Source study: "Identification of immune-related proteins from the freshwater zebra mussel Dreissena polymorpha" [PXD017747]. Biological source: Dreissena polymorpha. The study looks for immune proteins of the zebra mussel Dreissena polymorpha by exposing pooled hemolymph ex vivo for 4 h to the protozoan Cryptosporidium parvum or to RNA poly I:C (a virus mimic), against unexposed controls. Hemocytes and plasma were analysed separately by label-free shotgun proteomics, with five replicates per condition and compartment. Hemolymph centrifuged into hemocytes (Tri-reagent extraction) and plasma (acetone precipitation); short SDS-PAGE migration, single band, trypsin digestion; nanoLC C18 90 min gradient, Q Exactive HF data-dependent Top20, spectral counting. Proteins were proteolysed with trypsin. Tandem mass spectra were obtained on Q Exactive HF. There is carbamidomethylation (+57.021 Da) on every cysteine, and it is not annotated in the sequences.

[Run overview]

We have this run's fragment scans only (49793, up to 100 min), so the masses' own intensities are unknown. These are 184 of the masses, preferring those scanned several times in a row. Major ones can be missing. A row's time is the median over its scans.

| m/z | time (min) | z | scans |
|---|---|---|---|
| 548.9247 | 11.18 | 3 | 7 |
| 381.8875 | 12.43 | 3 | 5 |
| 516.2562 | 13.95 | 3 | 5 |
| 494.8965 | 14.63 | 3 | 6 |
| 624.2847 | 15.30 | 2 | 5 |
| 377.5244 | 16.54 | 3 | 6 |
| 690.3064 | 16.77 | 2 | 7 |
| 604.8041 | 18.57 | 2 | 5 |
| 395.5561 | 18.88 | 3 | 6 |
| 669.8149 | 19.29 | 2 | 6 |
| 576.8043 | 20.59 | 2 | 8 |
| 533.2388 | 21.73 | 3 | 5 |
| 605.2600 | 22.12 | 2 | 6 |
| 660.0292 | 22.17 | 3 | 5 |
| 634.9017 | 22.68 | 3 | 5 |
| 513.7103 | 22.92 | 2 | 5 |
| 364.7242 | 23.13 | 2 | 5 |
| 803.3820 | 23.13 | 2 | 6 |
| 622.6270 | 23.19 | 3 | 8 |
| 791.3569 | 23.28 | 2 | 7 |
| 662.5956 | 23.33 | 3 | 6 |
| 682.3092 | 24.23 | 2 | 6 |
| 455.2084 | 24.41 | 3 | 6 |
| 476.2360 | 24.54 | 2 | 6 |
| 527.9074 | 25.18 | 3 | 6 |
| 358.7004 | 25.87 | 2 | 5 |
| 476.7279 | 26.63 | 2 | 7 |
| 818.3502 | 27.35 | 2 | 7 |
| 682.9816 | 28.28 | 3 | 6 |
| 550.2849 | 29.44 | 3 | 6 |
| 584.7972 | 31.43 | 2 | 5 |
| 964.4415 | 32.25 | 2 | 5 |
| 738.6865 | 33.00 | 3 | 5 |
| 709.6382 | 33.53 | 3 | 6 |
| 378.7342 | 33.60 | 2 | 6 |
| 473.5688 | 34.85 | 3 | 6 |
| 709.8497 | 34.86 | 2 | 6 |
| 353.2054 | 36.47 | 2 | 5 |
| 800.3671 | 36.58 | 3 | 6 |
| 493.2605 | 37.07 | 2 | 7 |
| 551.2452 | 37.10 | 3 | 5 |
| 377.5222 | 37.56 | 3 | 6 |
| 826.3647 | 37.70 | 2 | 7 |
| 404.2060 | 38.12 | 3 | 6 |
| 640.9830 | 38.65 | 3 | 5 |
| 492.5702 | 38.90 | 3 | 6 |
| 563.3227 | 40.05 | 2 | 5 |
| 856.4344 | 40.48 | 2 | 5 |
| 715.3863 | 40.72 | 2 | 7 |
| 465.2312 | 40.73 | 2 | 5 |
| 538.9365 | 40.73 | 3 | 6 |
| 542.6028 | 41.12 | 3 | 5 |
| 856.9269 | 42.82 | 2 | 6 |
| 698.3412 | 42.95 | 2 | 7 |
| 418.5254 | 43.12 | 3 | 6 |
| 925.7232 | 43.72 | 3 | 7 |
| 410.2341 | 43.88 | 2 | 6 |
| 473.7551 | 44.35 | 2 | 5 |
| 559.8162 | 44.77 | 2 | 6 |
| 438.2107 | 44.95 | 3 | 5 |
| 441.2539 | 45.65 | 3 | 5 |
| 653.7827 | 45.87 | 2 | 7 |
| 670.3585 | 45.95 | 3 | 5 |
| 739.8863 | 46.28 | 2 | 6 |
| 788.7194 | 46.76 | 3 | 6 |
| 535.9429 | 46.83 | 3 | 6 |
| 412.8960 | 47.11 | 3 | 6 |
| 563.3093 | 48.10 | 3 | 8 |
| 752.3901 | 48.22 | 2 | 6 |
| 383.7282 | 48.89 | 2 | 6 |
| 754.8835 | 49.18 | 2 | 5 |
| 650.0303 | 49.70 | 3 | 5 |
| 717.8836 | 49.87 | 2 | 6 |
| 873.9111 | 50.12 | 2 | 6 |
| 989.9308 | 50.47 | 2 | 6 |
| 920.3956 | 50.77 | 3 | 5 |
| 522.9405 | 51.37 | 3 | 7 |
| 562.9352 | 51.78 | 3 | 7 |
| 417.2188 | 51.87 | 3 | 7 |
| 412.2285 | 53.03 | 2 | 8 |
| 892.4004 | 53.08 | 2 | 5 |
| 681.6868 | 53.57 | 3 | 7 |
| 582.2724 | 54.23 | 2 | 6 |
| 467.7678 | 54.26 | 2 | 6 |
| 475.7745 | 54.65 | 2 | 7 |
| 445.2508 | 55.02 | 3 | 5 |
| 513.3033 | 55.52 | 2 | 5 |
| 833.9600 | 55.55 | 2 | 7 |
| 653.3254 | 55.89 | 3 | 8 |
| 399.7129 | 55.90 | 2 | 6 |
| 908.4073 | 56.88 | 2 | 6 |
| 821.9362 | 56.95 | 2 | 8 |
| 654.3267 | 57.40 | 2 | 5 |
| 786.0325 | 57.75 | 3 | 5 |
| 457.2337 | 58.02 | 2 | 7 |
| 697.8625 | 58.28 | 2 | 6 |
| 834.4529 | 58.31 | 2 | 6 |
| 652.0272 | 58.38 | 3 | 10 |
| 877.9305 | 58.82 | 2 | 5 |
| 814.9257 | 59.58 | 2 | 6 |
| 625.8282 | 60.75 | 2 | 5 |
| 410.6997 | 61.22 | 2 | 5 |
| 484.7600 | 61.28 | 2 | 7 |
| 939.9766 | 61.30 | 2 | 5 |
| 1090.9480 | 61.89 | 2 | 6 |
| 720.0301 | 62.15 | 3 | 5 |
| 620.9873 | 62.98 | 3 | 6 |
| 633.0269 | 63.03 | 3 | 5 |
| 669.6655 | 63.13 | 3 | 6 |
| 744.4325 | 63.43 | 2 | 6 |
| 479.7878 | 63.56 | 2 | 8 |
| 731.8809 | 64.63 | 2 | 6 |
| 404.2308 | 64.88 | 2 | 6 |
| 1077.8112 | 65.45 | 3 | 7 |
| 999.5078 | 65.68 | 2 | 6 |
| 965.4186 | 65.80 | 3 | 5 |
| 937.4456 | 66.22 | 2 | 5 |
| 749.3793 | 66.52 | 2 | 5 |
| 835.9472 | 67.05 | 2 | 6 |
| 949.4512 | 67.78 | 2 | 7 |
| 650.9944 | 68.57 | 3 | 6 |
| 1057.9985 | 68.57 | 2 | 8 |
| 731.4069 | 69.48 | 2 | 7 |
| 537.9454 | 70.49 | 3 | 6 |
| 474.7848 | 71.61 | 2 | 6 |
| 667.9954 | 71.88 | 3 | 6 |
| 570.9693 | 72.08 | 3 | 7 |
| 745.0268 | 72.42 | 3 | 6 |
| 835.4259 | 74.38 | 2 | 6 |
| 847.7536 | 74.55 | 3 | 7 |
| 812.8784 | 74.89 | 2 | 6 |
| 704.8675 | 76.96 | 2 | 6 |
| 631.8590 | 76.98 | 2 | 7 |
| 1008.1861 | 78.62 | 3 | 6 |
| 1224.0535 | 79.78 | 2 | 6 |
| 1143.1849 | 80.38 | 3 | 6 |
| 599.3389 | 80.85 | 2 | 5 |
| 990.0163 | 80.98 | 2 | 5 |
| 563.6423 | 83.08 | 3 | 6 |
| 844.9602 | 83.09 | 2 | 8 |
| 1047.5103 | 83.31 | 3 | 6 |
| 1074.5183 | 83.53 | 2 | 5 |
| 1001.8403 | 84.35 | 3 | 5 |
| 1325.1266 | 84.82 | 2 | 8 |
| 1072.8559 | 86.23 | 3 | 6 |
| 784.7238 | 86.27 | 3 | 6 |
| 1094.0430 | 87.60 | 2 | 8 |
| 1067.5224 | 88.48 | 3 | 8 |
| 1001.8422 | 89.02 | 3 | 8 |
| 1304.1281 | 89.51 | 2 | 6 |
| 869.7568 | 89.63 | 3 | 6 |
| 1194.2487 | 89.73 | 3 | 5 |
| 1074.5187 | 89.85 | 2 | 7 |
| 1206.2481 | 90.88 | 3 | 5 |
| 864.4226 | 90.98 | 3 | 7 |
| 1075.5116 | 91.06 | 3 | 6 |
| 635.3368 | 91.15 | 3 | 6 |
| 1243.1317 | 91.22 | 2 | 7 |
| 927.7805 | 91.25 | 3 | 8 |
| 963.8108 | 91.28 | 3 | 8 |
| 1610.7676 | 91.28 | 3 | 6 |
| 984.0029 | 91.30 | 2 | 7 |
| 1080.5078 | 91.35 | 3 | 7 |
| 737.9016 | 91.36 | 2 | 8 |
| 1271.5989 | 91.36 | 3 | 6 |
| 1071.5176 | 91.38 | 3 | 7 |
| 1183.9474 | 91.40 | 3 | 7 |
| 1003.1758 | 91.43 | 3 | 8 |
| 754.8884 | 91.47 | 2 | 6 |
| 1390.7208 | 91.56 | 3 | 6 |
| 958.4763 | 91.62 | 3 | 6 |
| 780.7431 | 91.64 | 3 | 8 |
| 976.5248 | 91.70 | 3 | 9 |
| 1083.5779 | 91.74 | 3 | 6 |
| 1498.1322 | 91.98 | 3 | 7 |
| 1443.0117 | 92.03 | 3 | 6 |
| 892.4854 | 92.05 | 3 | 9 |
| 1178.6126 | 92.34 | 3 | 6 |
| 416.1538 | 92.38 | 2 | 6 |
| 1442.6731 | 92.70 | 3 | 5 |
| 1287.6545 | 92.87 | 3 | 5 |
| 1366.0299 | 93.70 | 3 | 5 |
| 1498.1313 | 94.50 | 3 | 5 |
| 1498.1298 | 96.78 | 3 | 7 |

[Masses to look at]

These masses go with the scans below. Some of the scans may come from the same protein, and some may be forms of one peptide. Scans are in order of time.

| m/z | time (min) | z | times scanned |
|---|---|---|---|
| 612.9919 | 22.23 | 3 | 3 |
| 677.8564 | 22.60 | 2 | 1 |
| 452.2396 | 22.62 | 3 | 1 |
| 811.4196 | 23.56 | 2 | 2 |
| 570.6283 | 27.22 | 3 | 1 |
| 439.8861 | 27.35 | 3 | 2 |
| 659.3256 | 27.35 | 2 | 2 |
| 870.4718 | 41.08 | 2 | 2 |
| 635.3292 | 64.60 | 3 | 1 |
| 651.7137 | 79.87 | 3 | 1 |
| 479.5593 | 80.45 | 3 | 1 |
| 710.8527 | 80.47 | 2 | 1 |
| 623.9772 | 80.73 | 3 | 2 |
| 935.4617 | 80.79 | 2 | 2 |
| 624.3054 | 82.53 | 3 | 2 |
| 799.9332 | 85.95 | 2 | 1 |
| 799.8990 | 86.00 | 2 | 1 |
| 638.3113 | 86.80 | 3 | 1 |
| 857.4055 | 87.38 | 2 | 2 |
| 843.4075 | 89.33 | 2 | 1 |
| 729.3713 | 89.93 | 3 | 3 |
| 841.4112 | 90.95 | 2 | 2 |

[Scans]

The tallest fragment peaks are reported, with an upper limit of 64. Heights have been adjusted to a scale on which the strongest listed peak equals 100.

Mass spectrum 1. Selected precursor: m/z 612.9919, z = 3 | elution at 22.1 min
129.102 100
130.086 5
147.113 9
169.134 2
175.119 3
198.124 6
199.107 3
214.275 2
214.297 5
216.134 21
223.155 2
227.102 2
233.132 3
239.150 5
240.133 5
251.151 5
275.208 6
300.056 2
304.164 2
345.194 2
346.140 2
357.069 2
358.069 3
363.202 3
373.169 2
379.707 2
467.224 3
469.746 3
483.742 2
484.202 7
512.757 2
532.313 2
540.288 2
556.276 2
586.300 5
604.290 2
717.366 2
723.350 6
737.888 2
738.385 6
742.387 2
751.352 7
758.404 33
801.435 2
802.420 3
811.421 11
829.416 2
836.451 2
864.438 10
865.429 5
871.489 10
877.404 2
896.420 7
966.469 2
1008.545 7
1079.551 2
Likeliest peptide: SKFSELHHLPEEQKK
ID confidence: confident, 99%
Competing matches: n/a
From: EF-hand domain-containing protein (DPMN_065613, A0A9D3YSH6)
Annotation:
m/z 129.102: y1-H2O
m/z 758.404: y6
m/z 216.134: b2
m/z 811.421: y13++
m/z 871.489: y7
m/z 147.113: y1
m/z 1008.545: y8
m/z 484.202: internal PEEQ
m/z 275.208: y2
m/z 198.124: b2-H2O
m/z 130.086: y1-NH3
m/z 199.107: b2-NH3
m/z 363.202: b3
m/z 467.224: internal SELH
m/z 802.420: y13-H2O++
m/z 1079.551: b9
m/z 966.469: b8
m/z 379.707: y6++
m/z 737.888: y12++
m/z 829.416: b7
m/z 532.313: y4
m/z 540.288: b9++
m/z 345.194: b3-H2O
m/z 483.742: b8++

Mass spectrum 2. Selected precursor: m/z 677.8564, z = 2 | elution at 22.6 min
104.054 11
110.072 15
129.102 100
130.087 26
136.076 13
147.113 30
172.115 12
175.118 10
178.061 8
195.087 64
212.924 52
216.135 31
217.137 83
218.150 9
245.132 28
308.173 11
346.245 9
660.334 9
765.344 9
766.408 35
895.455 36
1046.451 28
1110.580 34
Likeliest peptide: MLSKEFSADKAK
ID confidence: confident, 99%
Competing matches: n/a
From: EF-hand domain-containing protein (DPMN_065613, A0A9D3YSH6)
Annotation:
m/z 129.102: y1-H2O
m/z 217.137: a2
m/z 895.455: y8
m/z 766.408: y7
m/z 1110.580: y10
m/z 216.135: internal SK
m/z 147.113: y1
m/z 245.132: b2
m/z 130.087: y1-NH3
m/z 104.054: Imm-M
m/z 218.150: y2
m/z 346.245: y3

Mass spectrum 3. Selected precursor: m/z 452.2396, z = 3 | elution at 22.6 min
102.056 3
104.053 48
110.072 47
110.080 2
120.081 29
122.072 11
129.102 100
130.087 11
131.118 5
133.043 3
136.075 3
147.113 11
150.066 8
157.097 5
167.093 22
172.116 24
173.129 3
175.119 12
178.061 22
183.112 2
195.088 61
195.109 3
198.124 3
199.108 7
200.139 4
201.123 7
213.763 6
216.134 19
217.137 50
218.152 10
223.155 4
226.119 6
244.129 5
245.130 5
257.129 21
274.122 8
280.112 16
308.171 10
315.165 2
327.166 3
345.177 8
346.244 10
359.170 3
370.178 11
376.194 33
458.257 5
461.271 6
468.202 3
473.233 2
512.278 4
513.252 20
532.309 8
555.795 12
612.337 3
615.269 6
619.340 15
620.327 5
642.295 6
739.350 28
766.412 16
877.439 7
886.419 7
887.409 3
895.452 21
Same neutral mass as scan 2, at another charge and at about the same time. The peaks in common include scan 2's b2, y1, y2, y3, y7 and y8.
Likeliest peptide: MLSKEFSADKAK
ID confidence: confident, 99%
Competing matches: n/a
From: EF-hand domain-containing protein (DPMN_065613, A0A9D3YSH6)
Annotation:
m/z 129.102: y1-H2O
m/z 217.137: a2
m/z 104.053: Imm-M
m/z 120.081: Imm-F
m/z 895.452: y8
m/z 766.412: y7
m/z 619.340: y6
m/z 555.795: y10++
m/z 147.113: y1
m/z 130.087: y1-NH3
m/z 218.152: y2
m/z 346.244: y3
m/z 345.177: internal SKE
m/z 532.309: y5
m/z 201.123: y2-NH3
m/z 877.439: y8-H2O
m/z 461.271: y4
m/z 245.130: b2
m/z 200.139: y2-H2O
m/z 512.278: y9++
m/z 327.166: internal SKE-H2O
m/z 102.056: Imm-E
m/z 612.337: y11++
m/z 315.165: internal ADK

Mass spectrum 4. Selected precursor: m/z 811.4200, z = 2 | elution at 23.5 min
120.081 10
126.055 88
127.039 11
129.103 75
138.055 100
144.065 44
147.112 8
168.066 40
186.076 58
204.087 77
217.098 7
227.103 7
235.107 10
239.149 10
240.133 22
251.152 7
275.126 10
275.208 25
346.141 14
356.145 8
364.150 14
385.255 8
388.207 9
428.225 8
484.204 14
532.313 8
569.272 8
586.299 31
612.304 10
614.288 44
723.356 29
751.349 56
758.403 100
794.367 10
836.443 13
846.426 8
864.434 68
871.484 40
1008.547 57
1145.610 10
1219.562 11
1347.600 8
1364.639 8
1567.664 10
Compared with scan 1, this peptide measures about 215.13 Da lighter. The peaks in common include scan 1's y1, y2, y4, y6, y7 and y8. Shifted by that mass: that scan's b7 to 614.288 (b5 here), b8 to 751.349 (b6 here), b9 to 864.434 (b7 here).
Likeliest peptide: FSELHHLPEEQKK
ID confidence: confident, 99%
Competing matches: n/a
From: EF-hand domain-containing protein (DPMN_065613, A0A9D3YSH6)
Annotation:
m/z 758.403: y6
m/z 129.103: y1-H2O
m/z 864.434: b7
m/z 1008.547: y8
m/z 751.349: b6
m/z 614.288: b5
m/z 871.484: y7
m/z 586.299: a5
m/z 723.356: a6
m/z 275.208: y2
m/z 484.204: internal PEEQ
m/z 346.141: b3-H2O
m/z 364.150: b3
m/z 836.443: a7
m/z 1219.562: b10
m/z 120.081: Imm-F
m/z 1145.610: y9
m/z 235.107: b2
m/z 275.126: internal HH
m/z 388.207: internal LHH
m/z 356.145: internal PEE
m/z 846.426: b7-H2O
m/z 385.255: y3-H2O
m/z 532.313: y4
m/z 147.112: y1
m/z 227.103: internal PE
m/z 251.152: internal LH
m/z 217.098: b2-H2O

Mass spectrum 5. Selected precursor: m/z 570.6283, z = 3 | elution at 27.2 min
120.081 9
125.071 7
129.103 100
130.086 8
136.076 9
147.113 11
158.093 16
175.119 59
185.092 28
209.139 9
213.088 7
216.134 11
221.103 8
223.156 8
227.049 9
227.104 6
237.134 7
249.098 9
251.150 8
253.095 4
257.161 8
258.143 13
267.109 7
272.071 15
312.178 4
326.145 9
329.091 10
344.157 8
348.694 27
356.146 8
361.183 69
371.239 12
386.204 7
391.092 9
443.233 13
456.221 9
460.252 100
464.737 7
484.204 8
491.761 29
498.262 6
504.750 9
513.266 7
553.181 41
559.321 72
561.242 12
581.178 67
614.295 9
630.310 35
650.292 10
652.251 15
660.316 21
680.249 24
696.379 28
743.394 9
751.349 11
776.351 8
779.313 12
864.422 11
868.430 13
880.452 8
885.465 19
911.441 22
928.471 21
Likeliest peptide: SKFSELHHLPEEQK via the M+1 peak
ID confidence: fairly confident, 90%
Competing matches: n/a
From: EF-hand domain-containing protein (DPMN_065613, A0A9D3YSH6)
Annotation:
m/z 129.103: y1-H2O
m/z 630.310: y5
m/z 258.143: y2-NH3
m/z 216.134: b2
m/z 147.113: y1
m/z 120.081: Imm-F
m/z 743.394: y6
m/z 880.452: y7
m/z 130.086: y1-NH3
m/z 257.161: y2-H2O
m/z 386.204: y3-H2O

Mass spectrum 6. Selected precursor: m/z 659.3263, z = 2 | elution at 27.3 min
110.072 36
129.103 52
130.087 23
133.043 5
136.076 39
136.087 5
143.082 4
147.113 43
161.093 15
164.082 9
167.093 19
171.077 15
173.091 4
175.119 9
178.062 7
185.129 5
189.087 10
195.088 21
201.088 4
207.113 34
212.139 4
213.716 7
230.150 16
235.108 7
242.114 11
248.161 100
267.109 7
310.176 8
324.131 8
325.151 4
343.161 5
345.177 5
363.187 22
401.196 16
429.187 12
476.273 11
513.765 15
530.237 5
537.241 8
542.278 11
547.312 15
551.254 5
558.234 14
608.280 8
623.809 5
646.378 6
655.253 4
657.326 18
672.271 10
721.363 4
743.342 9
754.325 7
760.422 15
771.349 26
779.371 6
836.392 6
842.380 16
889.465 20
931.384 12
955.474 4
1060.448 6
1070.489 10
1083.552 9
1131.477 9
Likeliest peptide: AYGHENVALDTK
ID confidence: confident, 99%
Competing matches: n/a
From: a variant or close relative of EF-hand domain-containing protein (DPMN_065613, A0A9D3YSH6)
Annotation:
m/z 248.161: y2
m/z 129.103: y1-H2O
m/z 147.113: y1
m/z 136.076: Imm-Y
m/z 110.072: Imm-H
m/z 207.113: a2
m/z 771.349: b7
m/z 130.087: y1-NH3
m/z 363.187: y3
m/z 195.088: internal GH
m/z 889.465: y8
m/z 167.093: internal GH-CO
m/z 230.150: y2-H2O
m/z 842.380: b8
m/z 401.196: a4
m/z 760.422: y7
m/z 547.312: y5
m/z 513.765: y9++
m/z 558.234: b5
m/z 429.187: b4
m/z 476.273: y4
m/z 542.278: y10++
m/z 1070.489: b10
m/z 672.271: b6
m/z 1083.552: y10
m/z 324.131: internal GHE
m/z 754.325: b7-NH3
m/z 235.108: b2
m/z 267.109: internal HE
m/z 646.378: y6
m/z 185.129: internal AL
m/z 343.161: internal ENV
m/z 530.237: a5
m/z 345.177: y3-H2O
m/z 623.809: y11++
m/z 655.253: b6-NH3
m/z 955.474: b9
m/z 325.151: internal ENV-H2O

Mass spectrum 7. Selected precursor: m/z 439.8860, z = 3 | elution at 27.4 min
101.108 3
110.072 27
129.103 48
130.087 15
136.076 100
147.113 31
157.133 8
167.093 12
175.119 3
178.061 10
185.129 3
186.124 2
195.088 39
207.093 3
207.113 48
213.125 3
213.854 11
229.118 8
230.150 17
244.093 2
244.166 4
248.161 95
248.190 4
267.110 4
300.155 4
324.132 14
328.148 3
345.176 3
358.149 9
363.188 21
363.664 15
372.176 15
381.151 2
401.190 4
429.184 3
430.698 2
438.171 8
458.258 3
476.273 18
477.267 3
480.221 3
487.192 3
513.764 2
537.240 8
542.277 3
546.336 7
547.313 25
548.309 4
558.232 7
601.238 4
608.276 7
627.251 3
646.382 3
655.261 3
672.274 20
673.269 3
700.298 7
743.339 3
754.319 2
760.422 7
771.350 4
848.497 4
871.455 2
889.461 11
Same neutral mass as scan 6, at another charge and at about the same time. Shared peaks include scan 6's y3, y4, y5, y6, y7, y8, y9++ and y10++.
Likeliest peptide: AYGHENVALDTK
ID confidence: confident, 99%
Competing matches: n/a
From: a variant or close relative of EF-hand domain-containing protein (DPMN_065613, A0A9D3YSH6)
Annotation:
m/z 136.076: Imm-Y
m/z 248.161: y2
m/z 129.103: y1-H2O
m/z 207.113: a2
m/z 195.088: internal GH
m/z 147.113: y1
m/z 110.072: Imm-H
m/z 547.313: y5
m/z 363.188: y3
m/z 672.274: b6
m/z 476.273: y4
m/z 230.150: y2-H2O
m/z 130.087: y1-NH3
m/z 324.132: internal GHE
m/z 167.093: internal GH-CO
m/z 889.461: y8
m/z 358.149: internal YGH
m/z 157.133: internal AL-CO
m/z 438.171: internal GHEN
m/z 229.118: internal LD
m/z 760.422: y7
m/z 558.232: b5
m/z 771.350: b7
m/z 300.155: internal ALD
m/z 267.110: internal HE
m/z 646.382: y6
m/z 542.277: y10++
m/z 487.192: internal YGHE
m/z 345.176: y3-H2O
m/z 480.221: internal HENV
m/z 185.129: internal AL
m/z 458.258: y4-H2O
m/z 101.108: Imm-K
m/z 754.319: b7-NH3
m/z 381.151: internal HEN
m/z 871.455: y8-H2O
m/z 244.093: internal EN
m/z 513.764: y9++

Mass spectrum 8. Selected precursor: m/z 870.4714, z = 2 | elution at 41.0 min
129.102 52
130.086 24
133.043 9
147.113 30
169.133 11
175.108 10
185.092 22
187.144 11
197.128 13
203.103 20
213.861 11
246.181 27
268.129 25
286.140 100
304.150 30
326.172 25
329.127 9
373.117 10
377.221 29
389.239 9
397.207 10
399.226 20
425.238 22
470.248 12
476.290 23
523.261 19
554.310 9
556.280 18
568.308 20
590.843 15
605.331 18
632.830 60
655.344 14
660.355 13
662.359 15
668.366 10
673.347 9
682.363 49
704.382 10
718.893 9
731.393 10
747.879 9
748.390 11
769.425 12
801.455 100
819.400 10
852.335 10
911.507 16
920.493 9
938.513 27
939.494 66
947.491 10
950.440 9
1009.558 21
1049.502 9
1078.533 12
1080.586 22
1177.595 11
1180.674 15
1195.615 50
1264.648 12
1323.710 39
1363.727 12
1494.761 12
Likeliest peptide: TTTIKDAAHPVEVMVK
ID confidence: confident, 99%
Competing matches: n/a
From: Uncharacterized protein (DPMN_187043, A0A9D4I746)
Annotation:
m/z 801.455: y7
m/z 286.140: b3-H2O
m/z 939.494: b9
m/z 632.830: b12++
m/z 129.102: y1-H2O
m/z 1195.615: y11
m/z 682.363: b13++
m/z 1323.710: y12
m/z 147.113: y1
m/z 304.150: b3
m/z 377.221: y3
m/z 246.181: y2
m/z 938.513: y8
m/z 326.172: internal PVE
m/z 130.086: y1-NH3
m/z 476.290: y4
m/z 425.238: internal PVEV
m/z 1080.586: y10
m/z 185.092: b2-H2O
m/z 1009.558: y9
m/z 203.103: b2
m/z 568.308: b11++
m/z 399.226: b4-H2O
m/z 605.331: y5
m/z 556.280: internal PVEVM
m/z 662.359: y12++
m/z 655.344: internal PVEVMV
m/z 197.128: internal PV
m/z 660.355: b6
m/z 1494.761: b14
m/z 1264.648: b12
m/z 1363.727: b13
m/z 470.248: b9++
m/z 769.425: y14++
m/z 1177.595: y11-H2O
m/z 169.133: internal PV-CO
m/z 731.393: b7
m/z 175.108: a2
m/z 747.879: b14++
m/z 718.893: y13++

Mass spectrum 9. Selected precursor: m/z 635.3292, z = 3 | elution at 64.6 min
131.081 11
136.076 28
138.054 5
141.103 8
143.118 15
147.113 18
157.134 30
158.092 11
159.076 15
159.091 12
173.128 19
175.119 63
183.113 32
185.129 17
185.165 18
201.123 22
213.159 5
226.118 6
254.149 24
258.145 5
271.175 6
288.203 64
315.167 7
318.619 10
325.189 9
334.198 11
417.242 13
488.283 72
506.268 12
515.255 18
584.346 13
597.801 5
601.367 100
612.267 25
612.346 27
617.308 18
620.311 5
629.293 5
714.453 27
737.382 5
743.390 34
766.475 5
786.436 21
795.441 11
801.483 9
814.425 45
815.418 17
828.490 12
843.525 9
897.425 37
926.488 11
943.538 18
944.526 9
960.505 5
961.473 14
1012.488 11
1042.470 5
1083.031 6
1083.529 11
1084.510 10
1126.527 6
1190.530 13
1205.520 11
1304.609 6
Likeliest peptide: VLRNEMAM[Oxidation]DNLLAEIR
ID confidence: confident, 99%
Competing matches: n/a
From: C1q domain-containing protein (DPMN_190379, A0A9D4IAC0)
Annotation:
m/z 601.367: y5
m/z 488.283: y4
m/z 288.203: y2
m/z 175.119: y1
m/z 814.425: b7
m/z 743.390: b6
m/z 157.134: internal LA-CO
m/z 714.453: y6
m/z 612.346: b5
m/z 185.165: a2
m/z 185.129: internal LA
m/z 417.242: y3
m/z 584.346: y5-NH3
m/z 1190.530: b10
m/z 828.490: y7
m/z 1012.488: b9-CH4SO
m/z 926.488: y8-NH3
m/z 158.092: y1-NH3
m/z 271.175: y2-NH3
m/z 1126.527: b10-CH4SO
m/z 213.159: b2

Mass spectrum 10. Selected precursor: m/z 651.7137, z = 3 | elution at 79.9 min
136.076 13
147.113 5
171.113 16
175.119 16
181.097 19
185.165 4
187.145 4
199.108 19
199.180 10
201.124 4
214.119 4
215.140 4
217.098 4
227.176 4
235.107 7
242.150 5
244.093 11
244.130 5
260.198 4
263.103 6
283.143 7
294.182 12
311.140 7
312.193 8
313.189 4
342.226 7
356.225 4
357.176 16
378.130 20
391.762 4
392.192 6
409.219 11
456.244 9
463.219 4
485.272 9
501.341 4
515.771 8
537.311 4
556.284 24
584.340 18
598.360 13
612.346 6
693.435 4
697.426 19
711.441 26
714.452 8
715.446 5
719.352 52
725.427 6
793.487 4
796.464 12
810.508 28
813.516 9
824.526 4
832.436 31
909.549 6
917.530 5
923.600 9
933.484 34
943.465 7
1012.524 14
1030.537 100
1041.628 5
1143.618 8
Likeliest peptide: ILKDQLVIPTIYFYAR
ID confidence: tentative, 50%
Competing matches: IIKDQLVIPTIYFYAR (tentative, 50%)
These differ only by I and L, which have the same mass.
From: C1q domain-containing protein (DPMN_190379, A0A9D4IAC0)
Annotation, assuming the first:
m/z 1030.537: y8
m/z 719.352: y5
m/z 933.484: y7
m/z 832.436: y6
m/z 810.508: b7
m/z 711.441: b6
m/z 556.284: y4
m/z 199.108: internal PT
m/z 181.097: internal PT-H2O
m/z 175.119: y1
m/z 357.176: internal DQL
m/z 171.113: internal PT-CO
m/z 1012.524: y8-H2O
m/z 136.076: Imm-Y
m/z 598.360: b5
m/z 294.182: internal IPT-H2O
m/z 409.219: y3
m/z 244.093: internal DQ
m/z 199.180: a2
m/z 485.272: internal LKDQ
m/z 456.244: internal DQLV
m/z 923.600: b8
m/z 515.771: y8++
m/z 1143.618: y9
m/z 312.193: internal IPT
m/z 311.140: internal YF
m/z 283.143: internal YF-CO
m/z 235.107: internal YA
m/z 392.192: y3-NH3
m/z 244.130: internal KD
m/z 242.150: internal QL
m/z 793.487: b7-NH3
m/z 187.145: internal TI-CO
m/z 215.140: internal TI
m/z 227.176: b2
m/z 356.225: b6++
m/z 693.435: b6-H2O

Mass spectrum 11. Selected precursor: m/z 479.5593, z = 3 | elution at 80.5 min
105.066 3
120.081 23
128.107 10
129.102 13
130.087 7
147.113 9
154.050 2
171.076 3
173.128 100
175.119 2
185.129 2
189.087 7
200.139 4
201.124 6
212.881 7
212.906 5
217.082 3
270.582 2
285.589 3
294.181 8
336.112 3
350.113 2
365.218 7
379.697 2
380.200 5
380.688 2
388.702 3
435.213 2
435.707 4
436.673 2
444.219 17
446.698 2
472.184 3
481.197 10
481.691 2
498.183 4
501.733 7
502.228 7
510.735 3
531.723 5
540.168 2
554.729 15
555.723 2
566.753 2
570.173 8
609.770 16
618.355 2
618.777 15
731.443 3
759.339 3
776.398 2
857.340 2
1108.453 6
Likeliest peptide: SISEDEFLIAFK + a calcium ion in place of two protons (+37.947 Da) (site open)
ID confidence: fairly confident, 90%
Competing matches: n/a
From: EF-hand domain-containing protein (DPMN_065613, A0A9D3YSH6)
Annotation:
m/z 173.128: a2
m/z 120.081: Imm-F
m/z 609.770: y10-H2O++
m/z 618.777: y10++
m/z 129.102: y1-H2O
m/z 147.113: y1
m/z 294.181: y2
m/z 570.173: b5
m/z 502.228: y8-NH3++
m/z 189.087: internal SE-CO
m/z 501.733: y8-H2O++
m/z 130.087: y1-NH3
m/z 365.218: y3
m/z 201.124: b2
m/z 510.735: y8++
m/z 217.082: internal SE
m/z 185.129: internal IA
m/z 566.753: y9-NH3++

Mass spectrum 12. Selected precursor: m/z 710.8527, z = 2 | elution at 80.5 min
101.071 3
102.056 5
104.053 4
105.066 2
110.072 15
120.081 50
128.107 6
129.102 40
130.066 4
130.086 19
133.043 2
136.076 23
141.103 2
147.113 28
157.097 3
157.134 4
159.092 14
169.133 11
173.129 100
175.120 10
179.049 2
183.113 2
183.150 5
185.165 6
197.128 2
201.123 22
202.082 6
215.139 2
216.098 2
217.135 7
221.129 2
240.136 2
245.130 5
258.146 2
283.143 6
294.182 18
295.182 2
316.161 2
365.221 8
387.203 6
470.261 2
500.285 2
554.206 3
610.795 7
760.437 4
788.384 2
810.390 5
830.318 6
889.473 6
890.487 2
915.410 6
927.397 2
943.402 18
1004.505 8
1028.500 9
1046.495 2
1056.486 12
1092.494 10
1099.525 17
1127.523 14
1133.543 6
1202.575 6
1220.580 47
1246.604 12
Compared with scan 11, this peptide measures about 15.97 Da lighter. Recurring here: that scan's b2, y1, y2 and y3. Moved by the same mass, divided by the ion's charge: scan 11's y10++ to 610.795.
Likeliest peptide: SISEDEFLIAFK plus a sodium ion in place of a proton (+21.982 Da), site not determined
ID confidence: fairly confident, 90%
Competing matches: n/a
From: EF-hand domain-containing protein (DPMN_065613, A0A9D3YSH6)
Annotation:
m/z 173.129: a2
m/z 120.081: Imm-F
m/z 1220.580: y10
m/z 129.102: y1-H2O
m/z 147.113: y1
m/z 201.123: b2
m/z 130.086: y1-NH3
m/z 943.402: b8
m/z 294.182: y2
m/z 1099.525: a10
m/z 1127.523: b10
m/z 1056.486: b9
m/z 1004.505: y8
m/z 365.221: y3
m/z 610.795: y10++
m/z 1133.543: y9
m/z 830.318: b7
m/z 1202.575: y10-H2O
m/z 915.410: a8
m/z 889.473: y7
m/z 102.056: Imm-E
m/z 183.113: b2-H2O

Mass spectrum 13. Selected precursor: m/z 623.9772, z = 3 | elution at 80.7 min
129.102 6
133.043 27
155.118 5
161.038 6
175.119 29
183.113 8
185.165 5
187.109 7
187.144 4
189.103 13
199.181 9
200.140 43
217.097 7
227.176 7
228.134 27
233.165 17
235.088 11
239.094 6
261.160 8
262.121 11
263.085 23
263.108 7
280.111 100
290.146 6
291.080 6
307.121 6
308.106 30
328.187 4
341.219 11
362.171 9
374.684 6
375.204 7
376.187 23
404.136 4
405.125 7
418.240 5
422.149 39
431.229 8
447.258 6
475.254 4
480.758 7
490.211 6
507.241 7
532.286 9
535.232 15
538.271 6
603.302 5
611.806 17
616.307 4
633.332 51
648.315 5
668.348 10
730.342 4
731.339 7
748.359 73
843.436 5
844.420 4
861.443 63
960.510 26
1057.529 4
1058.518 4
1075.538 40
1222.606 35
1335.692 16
Likeliest peptide: CFNILFDVIDTNKDR
ID confidence: confident, 99%
Competing matches: n/a
From: EF-hand domain-containing protein (DPMN_065613, A0A9D3YSH6)
Annotation:
m/z 280.111: a2
m/z 748.359: y6
m/z 861.443: y7
m/z 633.332: y5
m/z 200.140: internal NI-CO
m/z 1075.538: y9
m/z 422.149: b3
m/z 1222.606: y10
m/z 308.106: b2
m/z 175.119: y1
m/z 133.043: a1
m/z 228.134: internal NI
m/z 960.510: y8
m/z 376.187: internal LFD
m/z 611.806: y10++
m/z 233.165: internal LF-CO
m/z 1335.692: y11
m/z 535.232: b4
m/z 341.219: internal NIL
m/z 262.121: internal FN
m/z 668.348: y11++
m/z 532.286: y4
m/z 199.181: internal IL-CO
m/z 362.171: internal FDV
m/z 261.160: internal LF
m/z 431.229: y7++
m/z 375.204: internal FNI
m/z 507.241: a4
m/z 480.758: y8++
m/z 405.125: b3-NH3
m/z 227.176: internal IL
m/z 731.339: y6-NH3
m/z 538.271: y9++
m/z 374.684: y6++
m/z 290.146: y2
m/z 418.240: y3
m/z 648.315: b5
m/z 843.436: y7-H2O
m/z 730.342: y6-H2O
m/z 616.307: y5-NH3
m/z 404.136: b3-H2O
m/z 475.254: internal LFDV
m/z 328.187: internal DVI
m/z 844.420: y7-NH3
m/z 1057.529: y9-H2O
m/z 1058.518: y9-NH3

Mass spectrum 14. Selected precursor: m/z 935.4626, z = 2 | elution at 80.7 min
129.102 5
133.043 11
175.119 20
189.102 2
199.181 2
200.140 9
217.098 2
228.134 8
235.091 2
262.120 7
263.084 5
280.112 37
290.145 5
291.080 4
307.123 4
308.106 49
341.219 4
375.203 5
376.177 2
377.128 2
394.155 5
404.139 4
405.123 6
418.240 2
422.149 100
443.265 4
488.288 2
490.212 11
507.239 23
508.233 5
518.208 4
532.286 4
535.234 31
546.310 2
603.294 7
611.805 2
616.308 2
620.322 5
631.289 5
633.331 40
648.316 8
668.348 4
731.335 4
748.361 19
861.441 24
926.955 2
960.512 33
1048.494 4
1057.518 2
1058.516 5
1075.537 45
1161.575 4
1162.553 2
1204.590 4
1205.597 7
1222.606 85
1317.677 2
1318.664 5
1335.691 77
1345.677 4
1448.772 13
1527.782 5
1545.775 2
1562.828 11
The same neutral mass as scan 13, in a different charge state and at about the same time. Recurring here: that scan's y6, y7, y8, y9, y10, y10++, y11 and y11++.
Likeliest peptide: CFNILFDVIDTNKDR
ID confidence: confident, 99%
Competing matches: n/a
From: EF-hand domain-containing protein (DPMN_065613, A0A9D3YSH6)
Annotation:
m/z 422.149: b3
m/z 1222.606: y10
m/z 1335.691: y11
m/z 308.106: b2
m/z 1075.537: y9
m/z 633.331: y5
m/z 280.112: a2
m/z 960.512: y8
m/z 535.234: b4
m/z 861.441: y7
m/z 507.239: a4
m/z 175.119: y1
m/z 748.361: y6
m/z 1448.772: y12
m/z 133.043: a1
m/z 1562.828: y13
m/z 200.140: internal NI-CO
m/z 648.316: b5
m/z 228.134: internal NI
m/z 603.294: y10-NH3++
m/z 262.120: internal FN
m/z 405.123: b3-NH3
m/z 375.203: internal FNI
m/z 620.322: a5
m/z 631.289: b5-NH3
m/z 1058.516: y9-NH3
m/z 1318.664: y11-NH3
m/z 394.155: a3
m/z 290.145: y2
m/z 518.208: b4-NH3
m/z 1204.590: y10-H2O
m/z 731.335: y6-NH3
m/z 404.139: b3-H2O
m/z 341.219: internal NIL
m/z 532.286: y4
m/z 668.348: y11++
m/z 488.288: internal FNIL
m/z 611.805: y10++
m/z 616.308: y5-NH3
m/z 1317.677: y11-H2O
m/z 418.240: y3
m/z 926.955: parent-NH3++
m/z 1057.518: y9-H2O

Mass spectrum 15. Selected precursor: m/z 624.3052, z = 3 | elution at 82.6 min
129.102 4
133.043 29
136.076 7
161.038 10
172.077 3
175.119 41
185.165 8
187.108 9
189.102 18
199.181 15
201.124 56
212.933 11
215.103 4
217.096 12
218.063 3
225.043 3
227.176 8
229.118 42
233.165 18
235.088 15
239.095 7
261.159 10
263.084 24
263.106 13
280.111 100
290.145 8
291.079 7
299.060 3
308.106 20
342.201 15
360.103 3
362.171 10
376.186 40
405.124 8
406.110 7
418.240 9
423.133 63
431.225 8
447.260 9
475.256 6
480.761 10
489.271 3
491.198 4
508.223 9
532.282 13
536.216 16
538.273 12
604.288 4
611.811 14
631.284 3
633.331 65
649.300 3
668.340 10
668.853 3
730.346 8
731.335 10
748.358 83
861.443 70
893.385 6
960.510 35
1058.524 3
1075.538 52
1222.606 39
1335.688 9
Compared with scan 14, this peptide measures about 0.98 Da heavier. Recurring here: that scan's y5, y6, y7, y8, y9, y10, y10++ and y11. Shifted by that mass: that scan's b3 to 423.133, b4 to 536.216, b5 to 649.300.
Likeliest peptide: CFN[Deamidated]ILFDVIDTNKDR
ID confidence: confident, 99%
Competing matches: n/a
From: EF-hand domain-containing protein (DPMN_065613, A0A9D3YSH6)
Annotation:
m/z 280.111: a2
m/z 748.358: y6
m/z 861.443: y7
m/z 633.331: y5
m/z 423.133: b3
m/z 201.124: internal N[Deamidated]I-CO
m/z 1075.538: y9
m/z 229.118: internal N[Deamidated]I
m/z 175.119: y1
m/z 376.186: internal FN[Deamidated]I
m/z 1222.606: y10
m/z 960.510: y8
m/z 133.043: a1
m/z 308.106: b2
m/z 233.165: internal LF-CO
m/z 536.216: b4
m/z 199.181: internal IL-CO
m/z 342.201: internal N[Deamidated]IL
m/z 611.811: y10++
m/z 532.282: y4
m/z 538.273: y9++
m/z 480.761: y8++
m/z 261.159: internal LF
m/z 362.171: internal FDV
m/z 731.335: y6-NH3
m/z 508.223: a4
m/z 187.108: internal DV-CO
m/z 418.240: y3
m/z 1335.688: y11
m/z 405.124: b3-H2O
m/z 730.346: y6-H2O
m/z 227.176: internal IL
m/z 431.225: y7++
m/z 290.145: y2
m/z 406.110: b3-NH3
m/z 893.385: b7-H2O
m/z 475.256: internal LFDV
m/z 215.103: internal DV
m/z 649.300: b5
m/z 489.271: internal FN[Deamidated]IL
m/z 631.284: b5-H2O

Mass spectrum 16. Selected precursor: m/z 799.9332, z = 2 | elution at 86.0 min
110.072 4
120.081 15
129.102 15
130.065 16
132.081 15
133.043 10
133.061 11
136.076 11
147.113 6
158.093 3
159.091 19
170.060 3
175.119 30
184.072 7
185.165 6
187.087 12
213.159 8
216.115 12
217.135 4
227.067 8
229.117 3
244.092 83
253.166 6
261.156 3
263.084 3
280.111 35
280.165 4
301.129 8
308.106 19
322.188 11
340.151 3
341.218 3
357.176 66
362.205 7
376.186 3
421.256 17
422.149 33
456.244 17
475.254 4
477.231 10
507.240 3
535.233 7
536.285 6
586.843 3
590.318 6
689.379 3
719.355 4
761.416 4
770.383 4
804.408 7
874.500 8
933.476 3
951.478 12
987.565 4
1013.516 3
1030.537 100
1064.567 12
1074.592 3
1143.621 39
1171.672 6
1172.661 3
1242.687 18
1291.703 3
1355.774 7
Likeliest peptide: DQLVIPTIYFYAR
ID confidence: confident, 99%
Competing matches: n/a
From: C1q domain-containing protein (DPMN_190379, A0A9D4IAC0)
Annotation:
m/z 1030.537: y8
m/z 244.092: b2
m/z 357.176: b3
m/z 1143.621: y9
m/z 175.119: y1
m/z 1242.687: y10
m/z 456.244: b4
m/z 120.081: Imm-F
m/z 136.076: Imm-Y
m/z 213.159: internal LV
m/z 227.067: b2-NH3
m/z 1355.774: y11
m/z 185.165: internal LV-CO
m/z 475.254: internal PTIY
m/z 719.355: y5
m/z 340.151: b3-NH3
m/z 1013.516: y8-NH3
m/z 933.476: y7
m/z 158.093: y1-NH3
m/z 341.218: internal QLV
Probable co-eluting peptide: CFNILFDVIDTNK/2 at m/z 799.90, with y1 147.113, y2 261.156, b2 308.106, y3 362.205, b3 422.149, y4 477.231, b4 535.233, y5 590.318, y6 689.379, y7 804.408, y8 951.478, y9 1064.567

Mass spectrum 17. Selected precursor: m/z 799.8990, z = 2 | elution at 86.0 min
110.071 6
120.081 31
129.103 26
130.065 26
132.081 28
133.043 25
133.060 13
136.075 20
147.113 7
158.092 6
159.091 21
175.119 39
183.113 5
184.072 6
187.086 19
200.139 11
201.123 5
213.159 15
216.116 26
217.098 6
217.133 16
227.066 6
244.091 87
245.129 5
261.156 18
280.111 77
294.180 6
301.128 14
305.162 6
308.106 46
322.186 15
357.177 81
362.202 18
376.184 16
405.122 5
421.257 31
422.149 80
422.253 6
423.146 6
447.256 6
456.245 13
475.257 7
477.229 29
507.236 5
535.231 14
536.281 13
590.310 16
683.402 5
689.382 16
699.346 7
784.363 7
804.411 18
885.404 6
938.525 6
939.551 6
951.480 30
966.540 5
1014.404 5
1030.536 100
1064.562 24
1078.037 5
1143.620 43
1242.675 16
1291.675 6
Against scan 13, the neutral mass is about 271.13 Da lighter. Recurring here: scan 13's b2, b3 and b4. Shifted by that mass: that scan's y3 to 147.113 (y1 here), y4 to 261.156 (y2 here), y5 to 362.202 (y3 here), y6 to 477.229 (y4 here), y7 to 590.310 (y5 here).
Likeliest peptide: CFNILFDVIDTNK
ID confidence: confident, 99%
Competing matches: n/a
From: EF-hand domain-containing protein (DPMN_065613, A0A9D3YSH6)
Annotation:
m/z 422.149: b3
m/z 280.111: a2
m/z 308.106: b2
m/z 120.081: Imm-F
m/z 951.480: y8
m/z 477.229: y4
m/z 129.103: y1-H2O
m/z 133.043: a1
m/z 1064.562: y9
m/z 362.202: y3
m/z 261.156: y2
m/z 804.411: y7
m/z 689.382: y6
m/z 590.310: y5
m/z 376.184: internal LFD
m/z 535.231: b4
m/z 475.257: internal LFDV
m/z 147.113: y1
m/z 1291.675: y11
m/z 405.122: b3-NH3
m/z 507.236: a4
Probable co-eluting peptide: DQLVIPTIYFYAR/2 at m/z 799.93, with y1 175.119, b2 244.091, b3 357.177, b4 456.245, y8 1030.536, y9 1143.620

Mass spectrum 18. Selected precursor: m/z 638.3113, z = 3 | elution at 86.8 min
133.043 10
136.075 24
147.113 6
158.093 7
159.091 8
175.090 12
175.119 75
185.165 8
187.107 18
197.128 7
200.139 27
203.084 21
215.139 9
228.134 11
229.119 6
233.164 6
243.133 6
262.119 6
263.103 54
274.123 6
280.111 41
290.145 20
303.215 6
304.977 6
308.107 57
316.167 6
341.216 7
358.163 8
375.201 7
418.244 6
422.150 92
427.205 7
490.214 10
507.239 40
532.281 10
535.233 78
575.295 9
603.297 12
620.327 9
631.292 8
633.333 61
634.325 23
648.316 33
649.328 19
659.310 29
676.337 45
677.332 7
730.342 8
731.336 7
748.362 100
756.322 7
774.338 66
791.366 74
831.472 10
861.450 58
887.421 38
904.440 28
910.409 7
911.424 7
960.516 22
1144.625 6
Against scan 14, this peptide measures about 43.00 Da heavier. Recurring here: that scan's b2, b3, b4, b5, y1 and y2. Moved by the same mass: that scan's y4 to 575.295, y5 to 676.337, y6 to 791.366, y7 to 904.440.
Likeliest peptide: CFNILFDVIDTNK[Carbamyl]DR
ID confidence: fairly confident, 90%
Competing matches: n/a
From: EF-hand domain-containing protein (DPMN_065613, A0A9D3YSH6)
Annotation:
m/z 422.150: b3
m/z 535.233: b4
m/z 175.119: y1
m/z 791.366: y6
m/z 774.338: y6-NH3
m/z 308.107: b2
m/z 263.103: internal FD
m/z 676.337: y5
m/z 280.111: a2
m/z 507.239: a4
m/z 887.421: y7-NH3
m/z 648.316: b5
m/z 659.310: y5-NH3
m/z 904.440: y7
m/z 200.139: internal NI-CO
m/z 290.145: y2
m/z 228.134: internal NI
m/z 133.043: a1
m/z 575.295: y4
m/z 631.292: b5-NH3
m/z 158.093: y1-NH3
m/z 910.409: b7
m/z 375.201: internal FNI
m/z 341.216: internal NIL
m/z 229.119: internal ID
m/z 262.119: internal FN

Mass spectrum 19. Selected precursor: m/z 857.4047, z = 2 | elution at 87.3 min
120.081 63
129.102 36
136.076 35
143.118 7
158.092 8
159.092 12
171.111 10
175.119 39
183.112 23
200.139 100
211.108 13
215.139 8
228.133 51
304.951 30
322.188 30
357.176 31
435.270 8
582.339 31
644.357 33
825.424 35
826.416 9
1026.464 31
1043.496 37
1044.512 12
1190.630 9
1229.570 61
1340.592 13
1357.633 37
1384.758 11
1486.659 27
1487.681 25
Likeliest peptide: NLEQWW[Dioxidation]NEFIFR
ID confidence: fairly confident, 90%
Competing matches: n/a
From: EF-hand domain-containing protein (DPMN_065613, A0A9D3YSH6)
Annotation:
m/z 200.139: a2
m/z 120.081: Imm-F
m/z 1229.570: y8
m/z 228.133: b2
m/z 175.119: y1
m/z 1357.633: y9
m/z 1043.496: y7
m/z 825.424: y6
m/z 582.339: y4
m/z 357.176: b3
m/z 1026.464: y7-NH3
m/z 322.188: y2
m/z 1486.659: y10
m/z 211.108: b2-NH3
m/z 1340.592: y9-NH3
m/z 159.092: Imm-W
m/z 435.270: y3
m/z 158.092: y1-NH3

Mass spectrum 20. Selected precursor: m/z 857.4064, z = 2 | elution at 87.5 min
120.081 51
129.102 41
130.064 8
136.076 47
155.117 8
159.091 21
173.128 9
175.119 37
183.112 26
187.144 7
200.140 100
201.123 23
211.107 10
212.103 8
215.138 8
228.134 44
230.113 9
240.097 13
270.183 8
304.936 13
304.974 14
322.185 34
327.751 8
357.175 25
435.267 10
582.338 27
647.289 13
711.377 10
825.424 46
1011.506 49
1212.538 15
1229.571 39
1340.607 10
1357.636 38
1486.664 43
The same precursor as scan 19 and at about the same time. A modification may sit on another residue here, which would move the fragments between the two sites. Recurring here: scan 19's y1, y2, y3, y4, y6, y8, y9 and y10.
Likeliest peptide: NLEQW[Dioxidation]WNEFIFR
ID confidence: fairly confident, 90%
Competing matches: n/a
From: EF-hand domain-containing protein (DPMN_065613, A0A9D3YSH6)
Annotation:
m/z 200.140: a2
m/z 120.081: Imm-F
m/z 1011.506: y7
m/z 825.424: y6
m/z 228.134: b2
m/z 1486.664: y10
m/z 1229.571: y8
m/z 1357.636: y9
m/z 175.119: y1
m/z 322.185: y2
m/z 582.338: y4
m/z 357.175: b3
m/z 159.091: Imm-W
m/z 1212.538: y8-NH3
m/z 711.377: y5
m/z 1340.607: y9-NH3
m/z 211.107: b2-NH3
m/z 435.267: y3

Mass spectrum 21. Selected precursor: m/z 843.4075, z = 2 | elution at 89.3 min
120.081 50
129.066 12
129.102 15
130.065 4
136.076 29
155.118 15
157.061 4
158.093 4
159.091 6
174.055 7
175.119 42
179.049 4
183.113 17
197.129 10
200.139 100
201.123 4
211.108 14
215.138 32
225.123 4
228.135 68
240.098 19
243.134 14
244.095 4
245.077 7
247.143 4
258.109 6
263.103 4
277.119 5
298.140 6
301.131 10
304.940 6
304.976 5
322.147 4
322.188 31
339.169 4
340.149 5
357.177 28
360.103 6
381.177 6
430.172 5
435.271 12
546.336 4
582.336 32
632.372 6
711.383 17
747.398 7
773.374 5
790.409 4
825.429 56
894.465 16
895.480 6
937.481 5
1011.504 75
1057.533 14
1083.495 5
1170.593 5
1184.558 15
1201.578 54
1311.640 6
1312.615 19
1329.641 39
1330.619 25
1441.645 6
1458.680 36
Relative to scan 19, this peptide measures about 27.99 Da lighter. Shared peaks include that scan's b2, b3, y1, y2, y3, y4 and y6. Shifted by that mass: that scan's y8 to 1201.578, y9 to 1329.641, y10 to 1458.680.
Likeliest peptide: NLEQW[Trp->Kynurenin]WNEFIFR
ID confidence: fairly confident, 90%
Competing matches: n/a
From: EF-hand domain-containing protein (DPMN_065613, A0A9D3YSH6)
Annotation:
m/z 200.139: a2
m/z 1011.504: y7
m/z 228.135: b2
m/z 825.429: y6
m/z 1201.578: y8
m/z 120.081: Imm-F
m/z 175.119: y1
m/z 1329.641: y9
m/z 1458.680: y10
m/z 582.336: y4
m/z 215.138: internal LE-CO
m/z 322.188: y2
m/z 357.177: b3
m/z 240.098: internal EQ-H2O
m/z 1312.615: y9-NH3
m/z 711.383: y5
m/z 1184.558: y8-NH3
m/z 211.108: b2-NH3
m/z 243.134: internal LE
m/z 435.271: y3
m/z 301.131: internal WN
m/z 159.091: Imm-W
m/z 258.109: internal EQ
m/z 1441.645: y10-NH3
m/z 1311.640: y9-H2O
m/z 430.172: internal WNE
m/z 340.149: b3-NH3
m/z 277.119: internal EF
m/z 225.123: internal LE-H2O
m/z 244.095: internal NE
m/z 158.093: y1-NH3
m/z 339.169: b3-H2O

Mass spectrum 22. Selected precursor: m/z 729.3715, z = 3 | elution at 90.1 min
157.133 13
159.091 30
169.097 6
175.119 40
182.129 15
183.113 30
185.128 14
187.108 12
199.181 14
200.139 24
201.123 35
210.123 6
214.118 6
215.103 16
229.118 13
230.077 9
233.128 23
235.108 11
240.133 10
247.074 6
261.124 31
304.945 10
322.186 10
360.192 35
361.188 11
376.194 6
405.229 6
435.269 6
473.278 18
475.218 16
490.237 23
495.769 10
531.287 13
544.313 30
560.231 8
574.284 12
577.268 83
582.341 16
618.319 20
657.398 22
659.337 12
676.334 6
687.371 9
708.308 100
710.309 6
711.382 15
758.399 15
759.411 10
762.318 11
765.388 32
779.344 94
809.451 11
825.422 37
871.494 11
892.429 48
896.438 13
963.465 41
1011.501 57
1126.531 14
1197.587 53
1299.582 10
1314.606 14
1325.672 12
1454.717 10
Likeliest peptide: QVM[Oxidation]KNLEQWWNEFIFR via the M+2 peak
ID confidence: fairly confident, 85%
Competing matches: n/a
From: EF-hand domain-containing protein (DPMN_065613, A0A9D3YSH6)
Annotation:
m/z 1011.501: y7
m/z 1197.587: y8
m/z 175.119: y1
m/z 825.422: y6
m/z 159.091: Imm-W
m/z 200.139: a2
m/z 582.341: y4
m/z 711.382: y5
m/z 896.438: y13-H2O++
m/z 322.186: y2
m/z 435.269: y3
m/z 210.123: b2-H2O

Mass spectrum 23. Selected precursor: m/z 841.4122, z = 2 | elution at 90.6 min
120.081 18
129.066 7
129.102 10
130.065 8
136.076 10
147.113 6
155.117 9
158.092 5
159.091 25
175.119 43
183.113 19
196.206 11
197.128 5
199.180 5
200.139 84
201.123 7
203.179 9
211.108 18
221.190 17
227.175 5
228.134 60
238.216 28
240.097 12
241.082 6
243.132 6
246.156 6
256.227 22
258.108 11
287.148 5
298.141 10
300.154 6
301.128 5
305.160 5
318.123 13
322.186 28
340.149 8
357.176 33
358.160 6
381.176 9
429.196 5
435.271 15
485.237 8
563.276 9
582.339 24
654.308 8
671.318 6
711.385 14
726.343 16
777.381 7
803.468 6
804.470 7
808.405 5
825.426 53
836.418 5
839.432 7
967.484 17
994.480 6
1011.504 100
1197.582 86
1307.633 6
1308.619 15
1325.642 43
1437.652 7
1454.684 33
Relative to scan 21, the neutral mass is about 3.99 Da lighter. The peaks in common include that scan's b3, y1, y2, y3, y4, y5, y6 and y7. Shifted by that mass: scan 21's y8 to 1197.582, y9 to 1325.642, y10 to 1454.684.
Likeliest peptide: NLEQWWNEFIFR
ID confidence: confident, 99%
Competing matches: n/a
From: EF-hand domain-containing protein (DPMN_065613, A0A9D3YSH6)
Annotation:
m/z 1011.504: y7
m/z 1197.582: y8
m/z 200.139: a2
m/z 228.134: b2
m/z 825.426: y6
m/z 1325.642: y9
m/z 175.119: y1
m/z 1454.684: y10
m/z 357.176: b3
m/z 322.186: y2
m/z 159.091: Imm-W
m/z 582.339: y4
m/z 211.108: b2-NH3
m/z 120.081: Imm-F
m/z 1308.619: y9-NH3
m/z 435.271: y3
m/z 711.385: y5
m/z 240.097: internal EQ-H2O
m/z 258.108: internal EQ
m/z 485.237: b4
m/z 340.149: b3-NH3
m/z 1437.652: y10-NH3
m/z 1307.633: y9-H2O
m/z 671.318: b5
m/z 994.480: y7-NH3
m/z 243.132: internal LE
m/z 808.405: y6-NH3
m/z 158.092: y1-NH3
m/z 305.160: y2-NH3
m/z 301.128: internal WN

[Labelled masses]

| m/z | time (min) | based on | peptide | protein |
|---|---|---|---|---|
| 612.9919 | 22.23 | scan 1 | SKFSELHHLPEEQKK | EF-hand domain-containing protein (A0A9D3YSH6) |
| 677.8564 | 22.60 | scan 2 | MLSKEFSADKAK | EF-hand domain-containing protein (A0A9D3YSH6) |
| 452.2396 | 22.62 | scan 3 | MLSKEFSADKAK | EF-hand domain-containing protein (A0A9D3YSH6) |
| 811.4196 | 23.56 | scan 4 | FSELHHLPEEQKK | EF-hand domain-containing protein (A0A9D3YSH6) |
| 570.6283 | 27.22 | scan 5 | SKFSELHHLPEEQK via the M+1 peak | EF-hand domain-containing protein (A0A9D3YSH6) |
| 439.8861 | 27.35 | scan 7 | AYGHENVALDTK | a variant or close relative of EF-hand domain-containing protein (A0A9D3YSH6) |
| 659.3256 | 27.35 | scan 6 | AYGHENVALDTK | a variant or close relative of EF-hand domain-containing protein (A0A9D3YSH6) |
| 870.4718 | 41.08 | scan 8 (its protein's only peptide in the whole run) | TTTIKDAAHPVEVMVK | Uncharacterized protein (A0A9D4I746) (rests on one peptide) |
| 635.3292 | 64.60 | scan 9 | VLRNEMAM[Oxidation]DNLLAEIR | C1q domain-containing protein (A0A9D4IAC0) |
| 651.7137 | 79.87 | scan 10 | ILKDQLVIPTIYFYAR (I or L uncertain) | C1q domain-containing protein (A0A9D4IAC0) |
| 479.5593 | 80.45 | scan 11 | SISEDEFLIAFK and a calcium ion in place of two protons (+37.947 Da), position not fixed by the fragments | EF-hand domain-containing protein (A0A9D3YSH6) |
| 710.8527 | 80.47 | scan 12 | SISEDEFLIAFK + a sodium ion in place of a proton (+21.982 Da) (site open) | EF-hand domain-containing protein (A0A9D3YSH6) |
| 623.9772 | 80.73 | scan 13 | CFNILFDVIDTNKDR | EF-hand domain-containing protein (A0A9D3YSH6) |
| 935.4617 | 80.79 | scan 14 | CFNILFDVIDTNKDR | EF-hand domain-containing protein (A0A9D3YSH6) |
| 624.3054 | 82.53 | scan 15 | CFN[Deamidated]ILFDVIDTNKDR | EF-hand domain-containing protein (A0A9D3YSH6) |
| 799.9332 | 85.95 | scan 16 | DQLVIPTIYFYAR | C1q domain-containing protein (A0A9D4IAC0) |
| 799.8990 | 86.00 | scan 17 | CFNILFDVIDTNK | EF-hand domain-containing protein (A0A9D3YSH6) |
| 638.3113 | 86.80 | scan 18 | CFNILFDVIDTNK[Carbamyl]DR | EF-hand domain-containing protein (A0A9D3YSH6) |
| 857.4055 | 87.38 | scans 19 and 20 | NLEQWW[Dioxidation]NEFIFR | EF-hand domain-containing protein (A0A9D3YSH6) |
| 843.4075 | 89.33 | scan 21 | NLEQW[Trp->Kynurenin]WNEFIFR | EF-hand domain-containing protein (A0A9D3YSH6) |
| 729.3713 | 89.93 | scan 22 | QVM[Oxidation]KNLEQWWNEFIFR via the M+2 peak | EF-hand domain-containing protein (A0A9D3YSH6) |
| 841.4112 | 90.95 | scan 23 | NLEQWWNEFIFR | EF-hand domain-containing protein (A0A9D3YSH6) |

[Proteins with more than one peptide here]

- Scans 1, 2, 3, 4, 5, 6, 7, 11, 12, 13, 14, 15, 17, 18, 19, 20, 21, 22 and 23: 10 peptides of EF-hand domain-containing protein (DPMN_065613, A0A9D3YSH6) or of its close relatives.
- Scans 9, 10 and 16: 3 peptides of C1q domain-containing protein (DPMN_190379, A0A9D4IAC0). These scans cover residues 41-56 and 169-184 of its 289 residues.